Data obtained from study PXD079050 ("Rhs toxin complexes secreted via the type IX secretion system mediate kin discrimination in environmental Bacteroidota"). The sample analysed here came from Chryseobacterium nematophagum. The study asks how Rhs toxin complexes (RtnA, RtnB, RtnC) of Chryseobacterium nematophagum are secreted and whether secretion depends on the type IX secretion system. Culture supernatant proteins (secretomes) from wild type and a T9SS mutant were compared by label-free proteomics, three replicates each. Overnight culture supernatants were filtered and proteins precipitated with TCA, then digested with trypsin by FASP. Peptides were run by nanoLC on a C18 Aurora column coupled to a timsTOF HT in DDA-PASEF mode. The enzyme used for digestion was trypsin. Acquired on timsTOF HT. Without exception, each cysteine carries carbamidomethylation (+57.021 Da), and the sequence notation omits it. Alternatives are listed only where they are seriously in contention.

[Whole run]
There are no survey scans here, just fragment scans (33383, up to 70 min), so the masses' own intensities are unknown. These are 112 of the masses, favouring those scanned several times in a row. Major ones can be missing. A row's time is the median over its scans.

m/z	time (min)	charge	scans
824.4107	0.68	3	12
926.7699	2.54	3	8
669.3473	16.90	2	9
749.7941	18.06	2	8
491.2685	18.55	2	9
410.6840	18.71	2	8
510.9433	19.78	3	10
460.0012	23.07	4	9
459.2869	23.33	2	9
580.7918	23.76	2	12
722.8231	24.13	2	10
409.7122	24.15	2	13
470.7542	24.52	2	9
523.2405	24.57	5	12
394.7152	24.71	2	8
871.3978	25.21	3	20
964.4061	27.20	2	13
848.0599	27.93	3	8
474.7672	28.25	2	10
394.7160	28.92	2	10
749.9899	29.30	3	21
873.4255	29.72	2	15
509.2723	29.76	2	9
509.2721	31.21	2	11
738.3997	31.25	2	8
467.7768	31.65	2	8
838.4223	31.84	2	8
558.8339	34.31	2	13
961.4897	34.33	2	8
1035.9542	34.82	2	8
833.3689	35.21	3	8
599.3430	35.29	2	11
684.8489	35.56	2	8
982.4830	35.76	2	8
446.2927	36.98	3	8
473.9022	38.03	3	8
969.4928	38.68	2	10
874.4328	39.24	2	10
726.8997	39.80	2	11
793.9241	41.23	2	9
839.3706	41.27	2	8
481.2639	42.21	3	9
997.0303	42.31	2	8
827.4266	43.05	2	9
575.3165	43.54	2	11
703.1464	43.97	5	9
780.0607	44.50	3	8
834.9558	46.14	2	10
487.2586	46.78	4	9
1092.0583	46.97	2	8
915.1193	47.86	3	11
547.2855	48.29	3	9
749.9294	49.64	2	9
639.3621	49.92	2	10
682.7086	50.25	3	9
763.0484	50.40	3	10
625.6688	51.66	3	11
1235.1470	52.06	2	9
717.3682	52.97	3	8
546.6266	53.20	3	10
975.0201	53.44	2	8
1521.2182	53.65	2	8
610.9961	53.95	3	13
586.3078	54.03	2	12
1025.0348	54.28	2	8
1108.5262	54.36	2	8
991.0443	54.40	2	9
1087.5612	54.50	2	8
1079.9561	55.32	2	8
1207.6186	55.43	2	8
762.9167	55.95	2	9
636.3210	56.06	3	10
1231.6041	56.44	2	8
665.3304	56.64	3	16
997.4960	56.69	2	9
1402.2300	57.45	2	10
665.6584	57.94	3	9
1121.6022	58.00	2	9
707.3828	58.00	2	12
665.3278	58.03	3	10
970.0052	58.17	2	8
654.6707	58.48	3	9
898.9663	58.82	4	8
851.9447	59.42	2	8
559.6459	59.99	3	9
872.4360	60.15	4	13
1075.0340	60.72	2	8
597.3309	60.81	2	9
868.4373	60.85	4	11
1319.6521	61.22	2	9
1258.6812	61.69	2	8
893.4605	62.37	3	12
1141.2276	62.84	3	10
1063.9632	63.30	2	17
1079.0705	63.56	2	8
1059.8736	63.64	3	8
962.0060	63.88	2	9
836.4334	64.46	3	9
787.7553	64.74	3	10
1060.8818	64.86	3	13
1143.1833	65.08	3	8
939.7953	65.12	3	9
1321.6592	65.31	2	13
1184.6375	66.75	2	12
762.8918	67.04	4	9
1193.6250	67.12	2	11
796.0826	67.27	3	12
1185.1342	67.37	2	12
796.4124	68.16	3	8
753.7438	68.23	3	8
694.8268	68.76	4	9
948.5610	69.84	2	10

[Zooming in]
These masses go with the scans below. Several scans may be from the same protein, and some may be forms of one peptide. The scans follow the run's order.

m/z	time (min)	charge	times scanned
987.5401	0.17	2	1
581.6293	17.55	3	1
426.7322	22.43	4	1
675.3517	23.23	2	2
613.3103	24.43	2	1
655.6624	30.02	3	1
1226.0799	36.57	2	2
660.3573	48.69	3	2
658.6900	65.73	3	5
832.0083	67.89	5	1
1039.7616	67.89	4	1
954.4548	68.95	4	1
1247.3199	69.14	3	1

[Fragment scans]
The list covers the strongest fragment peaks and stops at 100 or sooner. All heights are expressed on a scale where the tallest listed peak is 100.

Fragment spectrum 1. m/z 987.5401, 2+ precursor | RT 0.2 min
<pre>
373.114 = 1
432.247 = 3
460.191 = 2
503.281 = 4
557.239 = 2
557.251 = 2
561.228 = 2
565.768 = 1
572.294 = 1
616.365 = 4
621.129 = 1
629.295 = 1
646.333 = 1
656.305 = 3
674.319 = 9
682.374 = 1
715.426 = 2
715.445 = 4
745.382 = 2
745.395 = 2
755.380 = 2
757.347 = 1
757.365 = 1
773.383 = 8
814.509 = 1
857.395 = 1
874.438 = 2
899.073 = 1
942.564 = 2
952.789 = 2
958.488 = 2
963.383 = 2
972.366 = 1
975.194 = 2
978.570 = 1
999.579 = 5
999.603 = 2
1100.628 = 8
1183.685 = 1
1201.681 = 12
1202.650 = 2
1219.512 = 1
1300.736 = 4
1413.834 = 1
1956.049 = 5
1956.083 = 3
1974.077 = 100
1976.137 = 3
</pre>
Putative peptide: VACETLVTTGQVVLAGEVK (prob. 99%)
From: S-adenosylmethionine synthase (metK, A0A3M7LEA7)
Explained peaks: 432.247: y4, 460.191: b4, 503.281: y5, 561.228: b5, 616.365: y6, 656.305: b6-H2O, 674.319: b6, 715.426: y7, 745.395: a7, 755.380: b7-H2O, 773.383: b7, 814.509: y8, 874.438: b8, 942.564: y9, 999.579: y10, 1100.628: y11, 1183.685: y12-H2O, 1201.681: y12, 1300.736: y13, 1413.834: y14

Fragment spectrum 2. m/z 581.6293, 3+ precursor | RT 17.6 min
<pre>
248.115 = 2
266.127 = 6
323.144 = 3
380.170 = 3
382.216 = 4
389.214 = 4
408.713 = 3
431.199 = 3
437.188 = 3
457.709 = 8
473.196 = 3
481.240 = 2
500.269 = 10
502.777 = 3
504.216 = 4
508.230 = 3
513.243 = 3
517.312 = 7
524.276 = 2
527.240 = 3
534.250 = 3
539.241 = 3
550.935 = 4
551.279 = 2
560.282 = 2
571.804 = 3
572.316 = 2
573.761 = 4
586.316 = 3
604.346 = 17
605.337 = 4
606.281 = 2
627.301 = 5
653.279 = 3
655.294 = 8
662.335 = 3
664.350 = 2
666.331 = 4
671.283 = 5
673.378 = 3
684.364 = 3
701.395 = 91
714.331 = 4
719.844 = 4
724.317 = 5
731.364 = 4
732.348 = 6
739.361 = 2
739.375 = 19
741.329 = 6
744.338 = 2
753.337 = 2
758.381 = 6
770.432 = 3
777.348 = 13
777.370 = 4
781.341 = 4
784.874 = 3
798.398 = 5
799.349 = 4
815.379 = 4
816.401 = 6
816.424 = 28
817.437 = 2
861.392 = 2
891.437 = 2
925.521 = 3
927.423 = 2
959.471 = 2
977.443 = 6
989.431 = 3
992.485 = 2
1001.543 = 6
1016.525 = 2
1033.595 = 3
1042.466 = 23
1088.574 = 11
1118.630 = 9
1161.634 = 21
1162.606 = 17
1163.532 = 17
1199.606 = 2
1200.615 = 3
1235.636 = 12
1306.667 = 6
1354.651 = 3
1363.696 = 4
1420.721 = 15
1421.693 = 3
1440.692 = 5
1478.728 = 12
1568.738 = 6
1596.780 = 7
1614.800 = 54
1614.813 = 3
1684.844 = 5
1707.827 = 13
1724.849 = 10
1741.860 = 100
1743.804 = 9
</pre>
Putative peptide: GAHGGGAFSGKDPSKVDR (prob. 99%)
From: S-adenosylmethionine synthase (metK, A0A3M7LEA7)
Explained peaks: 248.115: b3-H2O, 266.127: b3, 323.144: b4, 380.170: b5, 389.214: y3, 408.713: y7^2, 437.188: b6, 508.230: b7, 517.312: y4, 604.346: y5, 627.301: a8, 655.294: b8, 684.364: y6-NH3, 701.395: y6, 724.317: b9-H2O, 739.375: y15^2, 781.341: b10-H2O, 784.874: b17^2, 798.398: y7-H2O, 799.349: b10, 816.424: y7, 1001.543: y9, 1042.466: b12, 1088.574: y10, 1235.636: y11, 1306.667: y12, 1354.651: b15, 1363.696: y13, 1420.721: y14, 1568.738: b17, 1596.780: y16-H2O, 1614.800: y16

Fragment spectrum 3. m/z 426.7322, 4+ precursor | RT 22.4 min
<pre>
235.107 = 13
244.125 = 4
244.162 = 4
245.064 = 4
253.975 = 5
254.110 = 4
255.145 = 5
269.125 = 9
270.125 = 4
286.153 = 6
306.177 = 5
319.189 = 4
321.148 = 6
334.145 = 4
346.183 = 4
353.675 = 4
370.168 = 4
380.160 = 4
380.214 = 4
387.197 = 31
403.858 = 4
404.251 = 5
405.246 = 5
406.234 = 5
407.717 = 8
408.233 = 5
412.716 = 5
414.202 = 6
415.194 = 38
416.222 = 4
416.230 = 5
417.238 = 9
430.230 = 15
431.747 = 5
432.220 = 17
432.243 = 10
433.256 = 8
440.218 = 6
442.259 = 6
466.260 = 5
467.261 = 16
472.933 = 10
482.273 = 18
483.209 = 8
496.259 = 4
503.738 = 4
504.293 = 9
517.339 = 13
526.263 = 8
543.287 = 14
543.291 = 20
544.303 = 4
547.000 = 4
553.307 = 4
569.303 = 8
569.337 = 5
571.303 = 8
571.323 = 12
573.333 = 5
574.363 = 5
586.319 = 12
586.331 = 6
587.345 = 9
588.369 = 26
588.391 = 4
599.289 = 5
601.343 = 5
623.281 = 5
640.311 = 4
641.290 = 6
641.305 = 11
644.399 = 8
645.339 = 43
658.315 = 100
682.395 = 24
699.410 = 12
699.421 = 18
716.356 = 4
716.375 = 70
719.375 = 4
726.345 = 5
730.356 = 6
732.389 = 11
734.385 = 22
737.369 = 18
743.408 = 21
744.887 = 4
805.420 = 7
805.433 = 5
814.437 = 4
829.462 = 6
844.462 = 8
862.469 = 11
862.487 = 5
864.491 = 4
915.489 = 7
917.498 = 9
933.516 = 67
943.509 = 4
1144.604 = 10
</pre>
Putative peptide: REEKDIAYLRPDAK (prob. 99%)
From: S-adenosylmethionine synthase (metK, A0A3M7LEA7)
Explained peaks: 269.125: b2-NH3, 286.153: b2, 321.148: b5-NH3^2, 387.197: a3, 412.716: b7-H2O^2, 415.194: b3, 430.230: y4, 431.747: y7^2, 433.256: internal YLR, 467.261: y8^2, 482.273: internal LRPD, 496.259: b12^3, 504.293: internal AYLR, 526.263: b4-NH3, 543.287: b4, 569.303: y5-NH3, 586.331: y5, 640.311: b5-H2O, 641.290: b5-NH3, 658.315: b5, 682.395: y6-NH3, 699.410: y6, 844.462: y7-H2O, 933.516: y8, 1144.604: y10-NH3

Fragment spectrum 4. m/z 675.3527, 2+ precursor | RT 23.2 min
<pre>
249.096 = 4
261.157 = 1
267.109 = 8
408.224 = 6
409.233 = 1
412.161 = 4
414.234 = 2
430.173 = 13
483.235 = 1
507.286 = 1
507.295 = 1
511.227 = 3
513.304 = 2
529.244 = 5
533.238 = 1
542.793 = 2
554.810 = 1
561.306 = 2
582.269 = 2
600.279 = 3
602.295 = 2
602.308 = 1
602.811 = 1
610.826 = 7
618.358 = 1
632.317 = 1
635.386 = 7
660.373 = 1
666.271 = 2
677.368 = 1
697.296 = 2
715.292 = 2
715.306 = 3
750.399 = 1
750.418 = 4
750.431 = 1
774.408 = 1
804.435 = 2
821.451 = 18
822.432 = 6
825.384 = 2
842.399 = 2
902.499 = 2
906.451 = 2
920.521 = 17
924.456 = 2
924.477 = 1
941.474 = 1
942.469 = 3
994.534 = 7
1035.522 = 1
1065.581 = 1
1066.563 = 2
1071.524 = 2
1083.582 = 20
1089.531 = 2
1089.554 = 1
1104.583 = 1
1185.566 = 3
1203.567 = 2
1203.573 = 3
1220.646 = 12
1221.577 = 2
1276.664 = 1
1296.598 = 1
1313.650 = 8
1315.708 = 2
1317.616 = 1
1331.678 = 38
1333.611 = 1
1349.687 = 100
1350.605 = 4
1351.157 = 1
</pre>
Putative peptide: EHYVADKVFNK (prob. 99%)
From: S-adenosylmethionine synthase (metK, A0A3M7LEA7)
Explained peaks: 249.096: b2-H2O, 261.157: y2, 267.109: b2, 408.224: y3, 412.161: b3-H2O, 414.234: internal VADK, 430.173: b3, 507.295: y4, 511.227: b4-H2O, 529.244: b4, 582.269: b5-H2O, 600.279: b5, 602.295: b10^2, 602.308: y10-NH3^2, 602.811: y10-NH3^2 13C, 610.826: y10^2, 618.358: y5-NH3, 635.386: y5, 697.296: b6-H2O, 715.306: b6, 750.418: y6, 804.435: y7-NH3, 821.451: y7, 825.384: b7-H2O, 920.521: y8, 924.456: b8-H2O, 942.469: b8, 1065.581: y9-H2O, 1066.563: y9-NH3, 1071.524: b9-H2O, 1083.582: y9, 1089.531: b9, 1185.566: b10-H2O, 1203.573: b10, 1220.646: y10, 1349.687: p

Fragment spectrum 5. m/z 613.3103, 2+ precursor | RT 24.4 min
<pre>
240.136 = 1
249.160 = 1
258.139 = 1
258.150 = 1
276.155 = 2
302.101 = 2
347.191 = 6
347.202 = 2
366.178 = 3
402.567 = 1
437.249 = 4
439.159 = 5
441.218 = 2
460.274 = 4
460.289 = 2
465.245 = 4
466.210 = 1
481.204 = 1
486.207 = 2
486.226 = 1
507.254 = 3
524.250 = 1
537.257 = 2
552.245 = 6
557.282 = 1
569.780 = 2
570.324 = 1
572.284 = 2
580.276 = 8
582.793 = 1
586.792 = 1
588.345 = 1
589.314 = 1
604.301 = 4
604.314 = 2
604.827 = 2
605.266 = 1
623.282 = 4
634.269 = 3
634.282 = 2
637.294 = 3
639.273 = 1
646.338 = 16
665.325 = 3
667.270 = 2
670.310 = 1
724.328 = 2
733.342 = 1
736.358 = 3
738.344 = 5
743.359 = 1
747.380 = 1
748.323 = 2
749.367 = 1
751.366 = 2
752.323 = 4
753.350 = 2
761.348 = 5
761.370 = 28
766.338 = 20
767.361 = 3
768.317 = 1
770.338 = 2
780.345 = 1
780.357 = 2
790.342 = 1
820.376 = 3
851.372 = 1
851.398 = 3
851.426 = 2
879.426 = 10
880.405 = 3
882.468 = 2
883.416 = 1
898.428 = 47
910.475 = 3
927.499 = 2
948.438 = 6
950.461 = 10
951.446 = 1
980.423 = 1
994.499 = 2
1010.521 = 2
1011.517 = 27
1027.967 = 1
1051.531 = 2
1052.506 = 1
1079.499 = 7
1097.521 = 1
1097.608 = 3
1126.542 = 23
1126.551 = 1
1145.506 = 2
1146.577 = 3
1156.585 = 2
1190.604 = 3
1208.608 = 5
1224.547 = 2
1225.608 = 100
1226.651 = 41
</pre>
Putative peptide: VDLHDGEIAEK (prob. 99%)
From: S-adenosylmethionine synthase (metK, A0A3M7LEA7)
Explained peaks: 276.155: y2, 302.101: internal DGE, 347.191: y3, 366.178: internal DLH, 437.249: a4, 439.159: internal HDGE, 460.274: y4, 465.245: b4, 481.204: internal DLHD, 572.284: y5-NH3, 580.276: b5, 589.314: y5, 604.301: p-H2O^2, 637.294: b6, 646.338: y6, 738.344: a7, 743.359: y7-H2O, 748.323: b7-H2O, 761.370: y7, 766.338: b7, 851.426: a8, 879.426: b8, 880.405: y8-H2O, 898.428: y8, 950.461: b9, 994.499: y9-NH3, 1011.517: y9, 1079.499: b10, 1126.542: y10, 1225.608: p

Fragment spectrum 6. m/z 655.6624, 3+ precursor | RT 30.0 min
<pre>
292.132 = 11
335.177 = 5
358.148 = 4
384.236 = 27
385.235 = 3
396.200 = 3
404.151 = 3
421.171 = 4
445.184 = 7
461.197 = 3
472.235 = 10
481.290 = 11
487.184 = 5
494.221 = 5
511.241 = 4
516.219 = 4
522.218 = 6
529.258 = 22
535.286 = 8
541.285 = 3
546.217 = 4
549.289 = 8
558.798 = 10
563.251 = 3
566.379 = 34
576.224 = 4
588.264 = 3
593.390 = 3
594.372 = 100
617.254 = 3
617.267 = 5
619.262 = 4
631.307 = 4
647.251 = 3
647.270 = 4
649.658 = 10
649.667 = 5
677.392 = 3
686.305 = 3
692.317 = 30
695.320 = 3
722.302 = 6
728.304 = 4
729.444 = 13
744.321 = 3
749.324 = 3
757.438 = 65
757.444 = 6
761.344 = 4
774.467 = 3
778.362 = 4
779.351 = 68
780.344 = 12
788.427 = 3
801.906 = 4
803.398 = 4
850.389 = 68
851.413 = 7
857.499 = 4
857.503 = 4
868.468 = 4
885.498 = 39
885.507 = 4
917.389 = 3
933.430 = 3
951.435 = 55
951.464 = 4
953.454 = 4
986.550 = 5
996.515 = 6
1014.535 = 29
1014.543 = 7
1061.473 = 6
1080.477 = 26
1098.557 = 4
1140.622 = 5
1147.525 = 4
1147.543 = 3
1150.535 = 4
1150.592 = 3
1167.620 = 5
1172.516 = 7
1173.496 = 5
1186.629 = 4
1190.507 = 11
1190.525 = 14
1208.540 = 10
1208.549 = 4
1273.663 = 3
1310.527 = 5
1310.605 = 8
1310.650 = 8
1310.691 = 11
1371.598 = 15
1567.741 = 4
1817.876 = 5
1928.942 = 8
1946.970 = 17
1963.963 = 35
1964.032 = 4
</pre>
Putative peptide: LRNPIYQETASYGHMGK (prob. 99%)
From: S-adenosylmethionine synthase (metK, A0A3M7LEA7)
Explained peaks: 292.132: internal YQ, 335.177: y3, 384.236: b3, 421.171: internal YQE, 445.184: internal SYGH, 472.235: y4, 481.290: b4, 522.218: internal YQET, 529.258: y5, 549.289: b9-H2O^2, 566.379: a5, 594.372: b5, 631.307: internal PIYQE, 649.658: p-H2O^3, 686.305: y12^2, 692.317: y6, 729.444: a6, 757.438: b6, 761.344: y7-H2O, 779.351: y7, 850.389: y8, 857.503: a7, 868.468: b7-NH3, 885.498: b7, 933.430: y9-H2O, 951.435: y9, 986.550: a8, 996.515: b8-H2O, 1014.535: b8, 1080.477: y10, 1098.557: b9-NH3, 1186.629: b10, 1190.525: y11-H2O, 1208.540: y11, 1273.663: b11, 1371.598: y12

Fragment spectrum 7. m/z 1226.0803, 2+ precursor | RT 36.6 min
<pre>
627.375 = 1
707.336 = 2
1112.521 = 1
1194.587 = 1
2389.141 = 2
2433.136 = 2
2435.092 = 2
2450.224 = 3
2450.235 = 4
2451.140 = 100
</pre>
Putative peptide: IDSIVVSTQHDDFGTEGEM[+15.9949]LNK (prob. 60%); alternatively something else (prob. 40%)
From: S-adenosylmethionine synthase (metK, A0A3M7LEA7), if the peptide is right
Explained peaks: 627.375: b6, 707.336: y6, 2451.140: p

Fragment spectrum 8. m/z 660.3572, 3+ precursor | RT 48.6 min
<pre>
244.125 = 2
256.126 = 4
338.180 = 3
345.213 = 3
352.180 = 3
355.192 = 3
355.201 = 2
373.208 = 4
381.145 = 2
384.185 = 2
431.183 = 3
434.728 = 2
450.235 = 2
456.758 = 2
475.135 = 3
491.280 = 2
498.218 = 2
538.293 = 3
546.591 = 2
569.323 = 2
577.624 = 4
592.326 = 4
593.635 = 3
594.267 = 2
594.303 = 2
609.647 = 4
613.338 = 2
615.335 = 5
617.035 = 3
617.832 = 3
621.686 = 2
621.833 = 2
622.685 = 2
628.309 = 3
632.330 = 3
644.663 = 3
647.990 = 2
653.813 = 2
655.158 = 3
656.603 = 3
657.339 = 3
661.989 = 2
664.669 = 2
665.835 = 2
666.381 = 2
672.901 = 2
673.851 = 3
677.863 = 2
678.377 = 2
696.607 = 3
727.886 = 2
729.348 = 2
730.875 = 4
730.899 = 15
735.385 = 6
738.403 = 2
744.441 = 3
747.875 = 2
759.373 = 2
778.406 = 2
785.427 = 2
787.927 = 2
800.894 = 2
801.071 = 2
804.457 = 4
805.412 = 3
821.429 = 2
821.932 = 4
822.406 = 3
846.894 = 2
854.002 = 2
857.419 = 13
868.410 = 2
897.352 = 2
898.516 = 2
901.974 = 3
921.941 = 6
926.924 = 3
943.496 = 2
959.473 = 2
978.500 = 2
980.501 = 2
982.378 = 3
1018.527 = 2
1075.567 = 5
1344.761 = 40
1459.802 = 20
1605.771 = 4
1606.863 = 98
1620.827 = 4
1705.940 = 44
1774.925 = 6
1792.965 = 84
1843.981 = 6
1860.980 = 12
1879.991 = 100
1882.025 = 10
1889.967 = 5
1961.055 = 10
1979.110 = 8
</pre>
Putative peptide: VSSVFDLRPYAIEQNLK (prob. 90%)
From: S-adenosylmethionine synthase (metK, A0A3M7LEA7)
Explained peaks: 256.126: b3-H2O, 345.213: a4, 355.201: b4-H2O, 373.208: b4, 538.293: y9^2, 613.338: y5-H2O, 730.875: b13-NH3^2, 1075.567: y9, 1344.761: y11, 1459.802: y12, 1606.863: y13, 1705.940: y14, 1774.925: y15-H2O, 1792.965: y15, 1879.991: y16

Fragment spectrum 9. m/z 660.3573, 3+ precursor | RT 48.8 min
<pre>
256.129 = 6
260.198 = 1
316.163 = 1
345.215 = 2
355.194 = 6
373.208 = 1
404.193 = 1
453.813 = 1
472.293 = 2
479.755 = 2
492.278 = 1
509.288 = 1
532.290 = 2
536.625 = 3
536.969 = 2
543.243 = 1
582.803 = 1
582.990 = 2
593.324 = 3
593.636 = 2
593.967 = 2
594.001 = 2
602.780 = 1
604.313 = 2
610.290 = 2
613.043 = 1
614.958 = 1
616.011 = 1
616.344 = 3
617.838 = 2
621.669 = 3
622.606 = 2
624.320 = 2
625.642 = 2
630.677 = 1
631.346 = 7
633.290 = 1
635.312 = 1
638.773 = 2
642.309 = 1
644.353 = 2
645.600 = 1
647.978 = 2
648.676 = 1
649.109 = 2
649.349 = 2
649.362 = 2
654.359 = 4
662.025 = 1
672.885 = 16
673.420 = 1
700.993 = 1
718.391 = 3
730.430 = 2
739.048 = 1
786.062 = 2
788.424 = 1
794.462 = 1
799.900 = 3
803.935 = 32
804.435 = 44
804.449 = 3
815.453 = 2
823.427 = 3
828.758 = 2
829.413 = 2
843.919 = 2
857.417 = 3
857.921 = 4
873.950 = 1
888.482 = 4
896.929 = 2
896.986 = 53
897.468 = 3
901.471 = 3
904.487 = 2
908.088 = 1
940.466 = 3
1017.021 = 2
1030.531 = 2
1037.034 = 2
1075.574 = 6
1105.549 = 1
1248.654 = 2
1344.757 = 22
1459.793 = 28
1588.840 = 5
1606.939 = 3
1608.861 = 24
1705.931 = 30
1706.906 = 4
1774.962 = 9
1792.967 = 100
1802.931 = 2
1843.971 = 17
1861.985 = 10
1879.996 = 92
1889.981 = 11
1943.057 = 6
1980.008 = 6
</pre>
Same precursor as scan 8 and at about the same time. The peaks in common include that scan's b4, y9, y11, y12, y14, y15 and y16.
Putative peptide: VSSVFDLRPYAIEQNLK (prob. 99%)
From: S-adenosylmethionine synthase (metK, A0A3M7LEA7)
Explained peaks: 256.129: b3-H2O, 260.198: y2, 345.215: a4, 355.194: b4-H2O, 373.208: b4, 492.278: b9-H2O^2, 532.290: internal FDLR, 582.803: b10^2, 616.344: y10^2, 631.346: y5, 635.312: b6, 654.359: p-H2O^3, 672.885: y11^2, 803.935: y13^2, 804.435: y13^2 13C, 815.453: y7, 888.482: y15-NH3^2, 896.986: y15^2, 904.487: b8, 1075.574: y9, 1344.757: y11, 1459.793: y12, 1588.840: y13-H2O, 1705.931: y14, 1774.962: y15-H2O, 1792.967: y15, 1861.985: y16-H2O, 1879.996: y16

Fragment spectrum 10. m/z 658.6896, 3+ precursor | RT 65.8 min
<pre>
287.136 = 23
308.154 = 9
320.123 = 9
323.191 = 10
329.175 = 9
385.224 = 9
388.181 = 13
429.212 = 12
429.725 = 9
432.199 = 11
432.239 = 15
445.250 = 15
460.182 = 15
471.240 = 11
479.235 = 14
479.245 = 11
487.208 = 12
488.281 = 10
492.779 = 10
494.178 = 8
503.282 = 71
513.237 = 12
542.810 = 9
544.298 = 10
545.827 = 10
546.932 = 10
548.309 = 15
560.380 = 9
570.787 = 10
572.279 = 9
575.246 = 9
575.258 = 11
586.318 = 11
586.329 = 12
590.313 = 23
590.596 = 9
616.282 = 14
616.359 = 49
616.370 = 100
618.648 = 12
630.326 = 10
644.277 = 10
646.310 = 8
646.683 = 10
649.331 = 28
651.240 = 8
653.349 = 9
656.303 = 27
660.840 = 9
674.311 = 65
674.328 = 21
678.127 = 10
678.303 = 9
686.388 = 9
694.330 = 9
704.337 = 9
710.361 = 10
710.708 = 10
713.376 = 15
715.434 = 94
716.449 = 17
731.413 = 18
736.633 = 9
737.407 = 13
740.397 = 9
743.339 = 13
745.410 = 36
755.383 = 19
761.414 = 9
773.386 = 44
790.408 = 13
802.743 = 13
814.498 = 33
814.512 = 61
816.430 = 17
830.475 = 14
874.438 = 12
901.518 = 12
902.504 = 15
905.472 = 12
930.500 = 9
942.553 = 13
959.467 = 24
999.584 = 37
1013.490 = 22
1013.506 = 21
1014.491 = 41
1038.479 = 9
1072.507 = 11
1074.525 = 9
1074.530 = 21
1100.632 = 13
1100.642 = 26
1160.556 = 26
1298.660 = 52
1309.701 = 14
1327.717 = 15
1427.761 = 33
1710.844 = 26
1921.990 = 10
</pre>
The same neutral mass as scan 1, at another charge, but 66 min later. Recurring here: that scan's y4, y5, y6, y7, y8, y9, y10 and y11.
Putative peptide: VACETLVTTGQVVLAGEVK (prob. 99%)
From: S-adenosylmethionine synthase (metK, A0A3M7LEA7)
Explained peaks: 287.136: internal TGQ, 388.181: internal TTGQ, 432.239: y4, 460.182: b4, 503.282: y5, 616.370: y6, 656.303: b6-H2O, 674.311: b6, 715.434: y7, 755.383: b7-H2O, 773.386: b7, 814.498: y8, 874.438: b8, 942.553: y9, 999.584: y10, 1014.491: b10-H2O, 1100.632: y11, 1160.556: b11, 1710.844: b17-H2O

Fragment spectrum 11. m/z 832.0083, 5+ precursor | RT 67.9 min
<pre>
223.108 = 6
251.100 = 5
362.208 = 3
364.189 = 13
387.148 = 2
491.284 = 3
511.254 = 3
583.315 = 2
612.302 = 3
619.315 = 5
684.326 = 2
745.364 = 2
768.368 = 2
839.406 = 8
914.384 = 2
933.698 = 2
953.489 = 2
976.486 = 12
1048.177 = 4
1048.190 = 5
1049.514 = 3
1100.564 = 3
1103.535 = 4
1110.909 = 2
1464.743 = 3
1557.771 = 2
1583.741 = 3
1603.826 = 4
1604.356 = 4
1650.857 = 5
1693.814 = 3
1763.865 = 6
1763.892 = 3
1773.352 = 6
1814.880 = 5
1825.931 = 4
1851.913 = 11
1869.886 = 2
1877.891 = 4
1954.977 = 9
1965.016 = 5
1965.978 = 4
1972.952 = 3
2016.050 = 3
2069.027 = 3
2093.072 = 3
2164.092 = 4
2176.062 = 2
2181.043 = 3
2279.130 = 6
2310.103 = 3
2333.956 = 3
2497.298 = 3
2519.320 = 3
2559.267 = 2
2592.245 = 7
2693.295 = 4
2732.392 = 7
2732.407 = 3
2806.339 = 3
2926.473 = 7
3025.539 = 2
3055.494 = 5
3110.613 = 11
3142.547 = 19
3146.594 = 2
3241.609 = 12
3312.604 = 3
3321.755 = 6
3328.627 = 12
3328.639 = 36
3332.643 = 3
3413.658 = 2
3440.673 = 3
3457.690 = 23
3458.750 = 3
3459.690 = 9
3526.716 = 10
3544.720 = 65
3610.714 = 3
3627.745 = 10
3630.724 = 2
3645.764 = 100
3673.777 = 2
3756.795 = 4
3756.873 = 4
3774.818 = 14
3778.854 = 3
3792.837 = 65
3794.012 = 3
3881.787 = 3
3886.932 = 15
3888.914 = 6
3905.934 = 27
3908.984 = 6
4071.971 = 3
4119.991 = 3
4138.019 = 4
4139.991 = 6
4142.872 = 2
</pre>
Putative peptide: SYLFTSESVSEGHPDKIADQISDALIDHFLAYDKESK (prob. 99%)
From: S-adenosylmethionine synthase (metK, A0A3M7LEA7)
Explained peaks: 223.108: a2, 251.100: b2, 362.208: internal LFT, 364.189: b3, 491.284: y4, 511.254: b4, 612.302: b5, 619.315: y10^2, 953.489: y8, 1048.177: y28^3, 1100.564: y9, 1763.865: y32-H2O^2, 1814.880: y33-NH3^2, 1851.913: y16, 1877.891: b17, 1965.016: y17, 2093.072: y18, 2279.130: y20, 2732.392: y24, 2926.473: y26, 3055.494: y27, 3142.547: y28, 3241.609: y29, 3328.639: y30, 3440.673: y31-NH3, 3457.690: y31, 3526.716: y32-H2O, 3544.720: y32, 3627.745: y33-H2O, 3645.764: y33, 3774.818: y34-H2O, 3792.837: y34, 3888.914: y35-NH3, 3905.934: y35

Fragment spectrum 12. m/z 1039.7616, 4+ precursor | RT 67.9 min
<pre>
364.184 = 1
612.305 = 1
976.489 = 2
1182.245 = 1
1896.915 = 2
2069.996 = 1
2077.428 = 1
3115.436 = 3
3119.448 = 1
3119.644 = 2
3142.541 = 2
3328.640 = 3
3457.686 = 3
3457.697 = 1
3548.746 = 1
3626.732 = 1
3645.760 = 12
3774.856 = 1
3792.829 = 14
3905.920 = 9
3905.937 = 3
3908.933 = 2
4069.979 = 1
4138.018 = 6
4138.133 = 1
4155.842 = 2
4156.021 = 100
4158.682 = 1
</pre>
The same neutral mass as scan 11, in a different charge state and at about the same time. Shared peaks include that scan's b3, b5, y28, y30, y31, y33, y34 and y35.
Putative peptide: SYLFTSESVSEGHPDKIADQISDALIDHFLAYDKESK (prob. 60%); alternatively something else (prob. 40%)
From: S-adenosylmethionine synthase (metK, A0A3M7LEA7), if the peptide is right
Explained peaks: 364.184: b3, 612.305: b5, 1182.245: y32^3, 1896.915: y34^2, 3142.541: y28, 3328.640: y30, 3457.686: y31, 3645.760: y33, 3792.829: y34, 3905.920: y35, 4156.021: p

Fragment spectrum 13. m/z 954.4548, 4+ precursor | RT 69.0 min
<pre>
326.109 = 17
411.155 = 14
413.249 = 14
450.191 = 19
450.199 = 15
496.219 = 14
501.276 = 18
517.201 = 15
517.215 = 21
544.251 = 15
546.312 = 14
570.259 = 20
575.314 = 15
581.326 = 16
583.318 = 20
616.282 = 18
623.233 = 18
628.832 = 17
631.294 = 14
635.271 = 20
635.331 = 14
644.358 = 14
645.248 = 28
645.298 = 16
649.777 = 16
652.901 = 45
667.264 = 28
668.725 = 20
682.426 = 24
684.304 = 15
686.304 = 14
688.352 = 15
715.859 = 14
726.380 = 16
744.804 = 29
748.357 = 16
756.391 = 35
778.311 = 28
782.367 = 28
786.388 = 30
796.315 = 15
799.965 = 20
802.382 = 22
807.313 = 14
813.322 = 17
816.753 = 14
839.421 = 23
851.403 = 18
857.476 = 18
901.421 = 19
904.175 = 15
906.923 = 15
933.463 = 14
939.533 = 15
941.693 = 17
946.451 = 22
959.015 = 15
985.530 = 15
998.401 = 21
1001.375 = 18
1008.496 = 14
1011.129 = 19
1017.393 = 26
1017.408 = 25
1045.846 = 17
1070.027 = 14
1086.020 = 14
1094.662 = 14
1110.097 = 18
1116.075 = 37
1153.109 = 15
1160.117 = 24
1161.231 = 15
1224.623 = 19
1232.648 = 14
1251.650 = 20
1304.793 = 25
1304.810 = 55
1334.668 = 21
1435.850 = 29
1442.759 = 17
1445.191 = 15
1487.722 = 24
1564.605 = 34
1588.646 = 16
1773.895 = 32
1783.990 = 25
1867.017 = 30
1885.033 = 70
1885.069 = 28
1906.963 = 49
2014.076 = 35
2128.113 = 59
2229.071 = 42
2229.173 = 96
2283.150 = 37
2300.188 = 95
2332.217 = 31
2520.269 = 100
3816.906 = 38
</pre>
Putative peptide: ANAQGAGDQGM[+15.9949]MFGYATNETANYMPLALDLAHTILK (prob. 85%); alternatively something else (prob. 15%)
From: S-adenosylmethionine synthase (metK, A0A3M7LEA7)
Explained peaks: 450.199: internal YATN, 496.219: b6-NH3, 570.259: b7, 652.901: y12^2, 682.426: y6, 796.315: b9-NH3, 799.965: y14^2, 933.463: y25^3, 1017.408: b11, 1094.662: y10, 1251.650: y23-H2O^2, 1304.793: y12, 1435.850: y13, 1783.990: y16, 1867.017: y17-H2O, 1885.033: y17, 2014.076: y18, 2128.113: y19, 2229.173: y20, 2283.150: y21-NH3, 2300.188: y21, 2520.269: y23

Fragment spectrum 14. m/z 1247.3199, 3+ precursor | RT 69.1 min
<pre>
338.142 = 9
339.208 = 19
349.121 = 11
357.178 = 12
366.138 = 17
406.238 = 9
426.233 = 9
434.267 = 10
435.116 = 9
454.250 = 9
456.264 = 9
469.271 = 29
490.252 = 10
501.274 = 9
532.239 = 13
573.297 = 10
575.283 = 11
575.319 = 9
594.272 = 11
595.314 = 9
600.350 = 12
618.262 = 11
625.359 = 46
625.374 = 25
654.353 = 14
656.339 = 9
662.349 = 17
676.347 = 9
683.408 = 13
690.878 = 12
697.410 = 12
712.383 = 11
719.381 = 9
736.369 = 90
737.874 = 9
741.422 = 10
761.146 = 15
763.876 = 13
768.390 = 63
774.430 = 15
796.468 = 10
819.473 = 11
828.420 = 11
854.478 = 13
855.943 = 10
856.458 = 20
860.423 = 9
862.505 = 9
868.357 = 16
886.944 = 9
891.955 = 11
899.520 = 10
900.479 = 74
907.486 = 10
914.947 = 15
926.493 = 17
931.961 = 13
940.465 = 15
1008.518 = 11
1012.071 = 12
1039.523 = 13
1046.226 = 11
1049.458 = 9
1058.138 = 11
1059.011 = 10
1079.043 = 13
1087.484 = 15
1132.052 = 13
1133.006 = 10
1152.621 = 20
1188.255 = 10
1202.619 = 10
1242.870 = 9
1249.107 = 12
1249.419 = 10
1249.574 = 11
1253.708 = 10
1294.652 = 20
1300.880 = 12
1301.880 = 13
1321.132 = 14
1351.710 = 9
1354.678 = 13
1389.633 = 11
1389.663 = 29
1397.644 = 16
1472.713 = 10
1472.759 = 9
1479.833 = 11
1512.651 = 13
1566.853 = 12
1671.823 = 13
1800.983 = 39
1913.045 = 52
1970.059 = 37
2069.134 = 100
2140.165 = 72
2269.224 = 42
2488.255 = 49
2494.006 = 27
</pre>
Putative peptide: NLVAAGVADEVLVQVSYAIGVAEPCGLYINTFGTTK (prob. 90%)
From: S-adenosylmethionine synthase (metK, A0A3M7LEA7)
Explained peaks: 357.178: internal GVAE, 406.238: y4, 469.271: b5, 625.374: b7, 654.353: y6, 736.369: y13^2, 768.390: y7, 940.465: b10, 1039.523: b11, 1079.043: y20-H2O^2, 1152.621: b12, 1294.652: y24^2, 1671.823: y15, 1913.045: b19, 1970.059: b20, 2069.134: b21, 2140.165: b22, 2269.224: b23

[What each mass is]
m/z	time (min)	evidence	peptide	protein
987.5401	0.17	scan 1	VACETLVTTGQVVLAGEVK	metK
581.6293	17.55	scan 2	GAHGGGAFSGKDPSKVDR	metK
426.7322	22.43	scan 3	REEKDIAYLRPDAK	metK
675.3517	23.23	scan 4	EHYVADKVFNK	metK
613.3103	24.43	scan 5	VDLHDGEIAEK	metK
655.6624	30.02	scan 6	LRNPIYQETASYGHMGK	metK
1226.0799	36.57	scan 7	IDSIVVSTQHDDFGTEGEM[+15.9949]LNK (uncertain)	metK, if the peptide is right
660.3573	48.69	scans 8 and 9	VSSVFDLRPYAIEQNLK	metK
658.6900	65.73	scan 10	VACETLVTTGQVVLAGEVK	metK
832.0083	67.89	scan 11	SYLFTSESVSEGHPDKIADQISDALIDHFLAYDKESK	metK
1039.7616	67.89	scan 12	SYLFTSESVSEGHPDKIADQISDALIDHFLAYDKESK (uncertain)	metK, if the peptide is right
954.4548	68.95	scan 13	ANAQGAGDQGM[+15.9949]MFGYATNETANYMPLALDLAHTILK	metK
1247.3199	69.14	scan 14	NLVAAGVADEVLVQVSYAIGVAEPCGLYINTFGTTK	metK

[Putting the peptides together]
- Scans 1, 2, 3, 4, 5, 6, 8, 9, 10, 11, 13 and 14: 10 peptides of S-adenosylmethionine synthase (metK, A0A3M7LEA7). These scans cover residues 2-57, 119-154, 161-174, 275-292 and 304-395 of its 426 residues. Scans 7 and 12 may belong here too.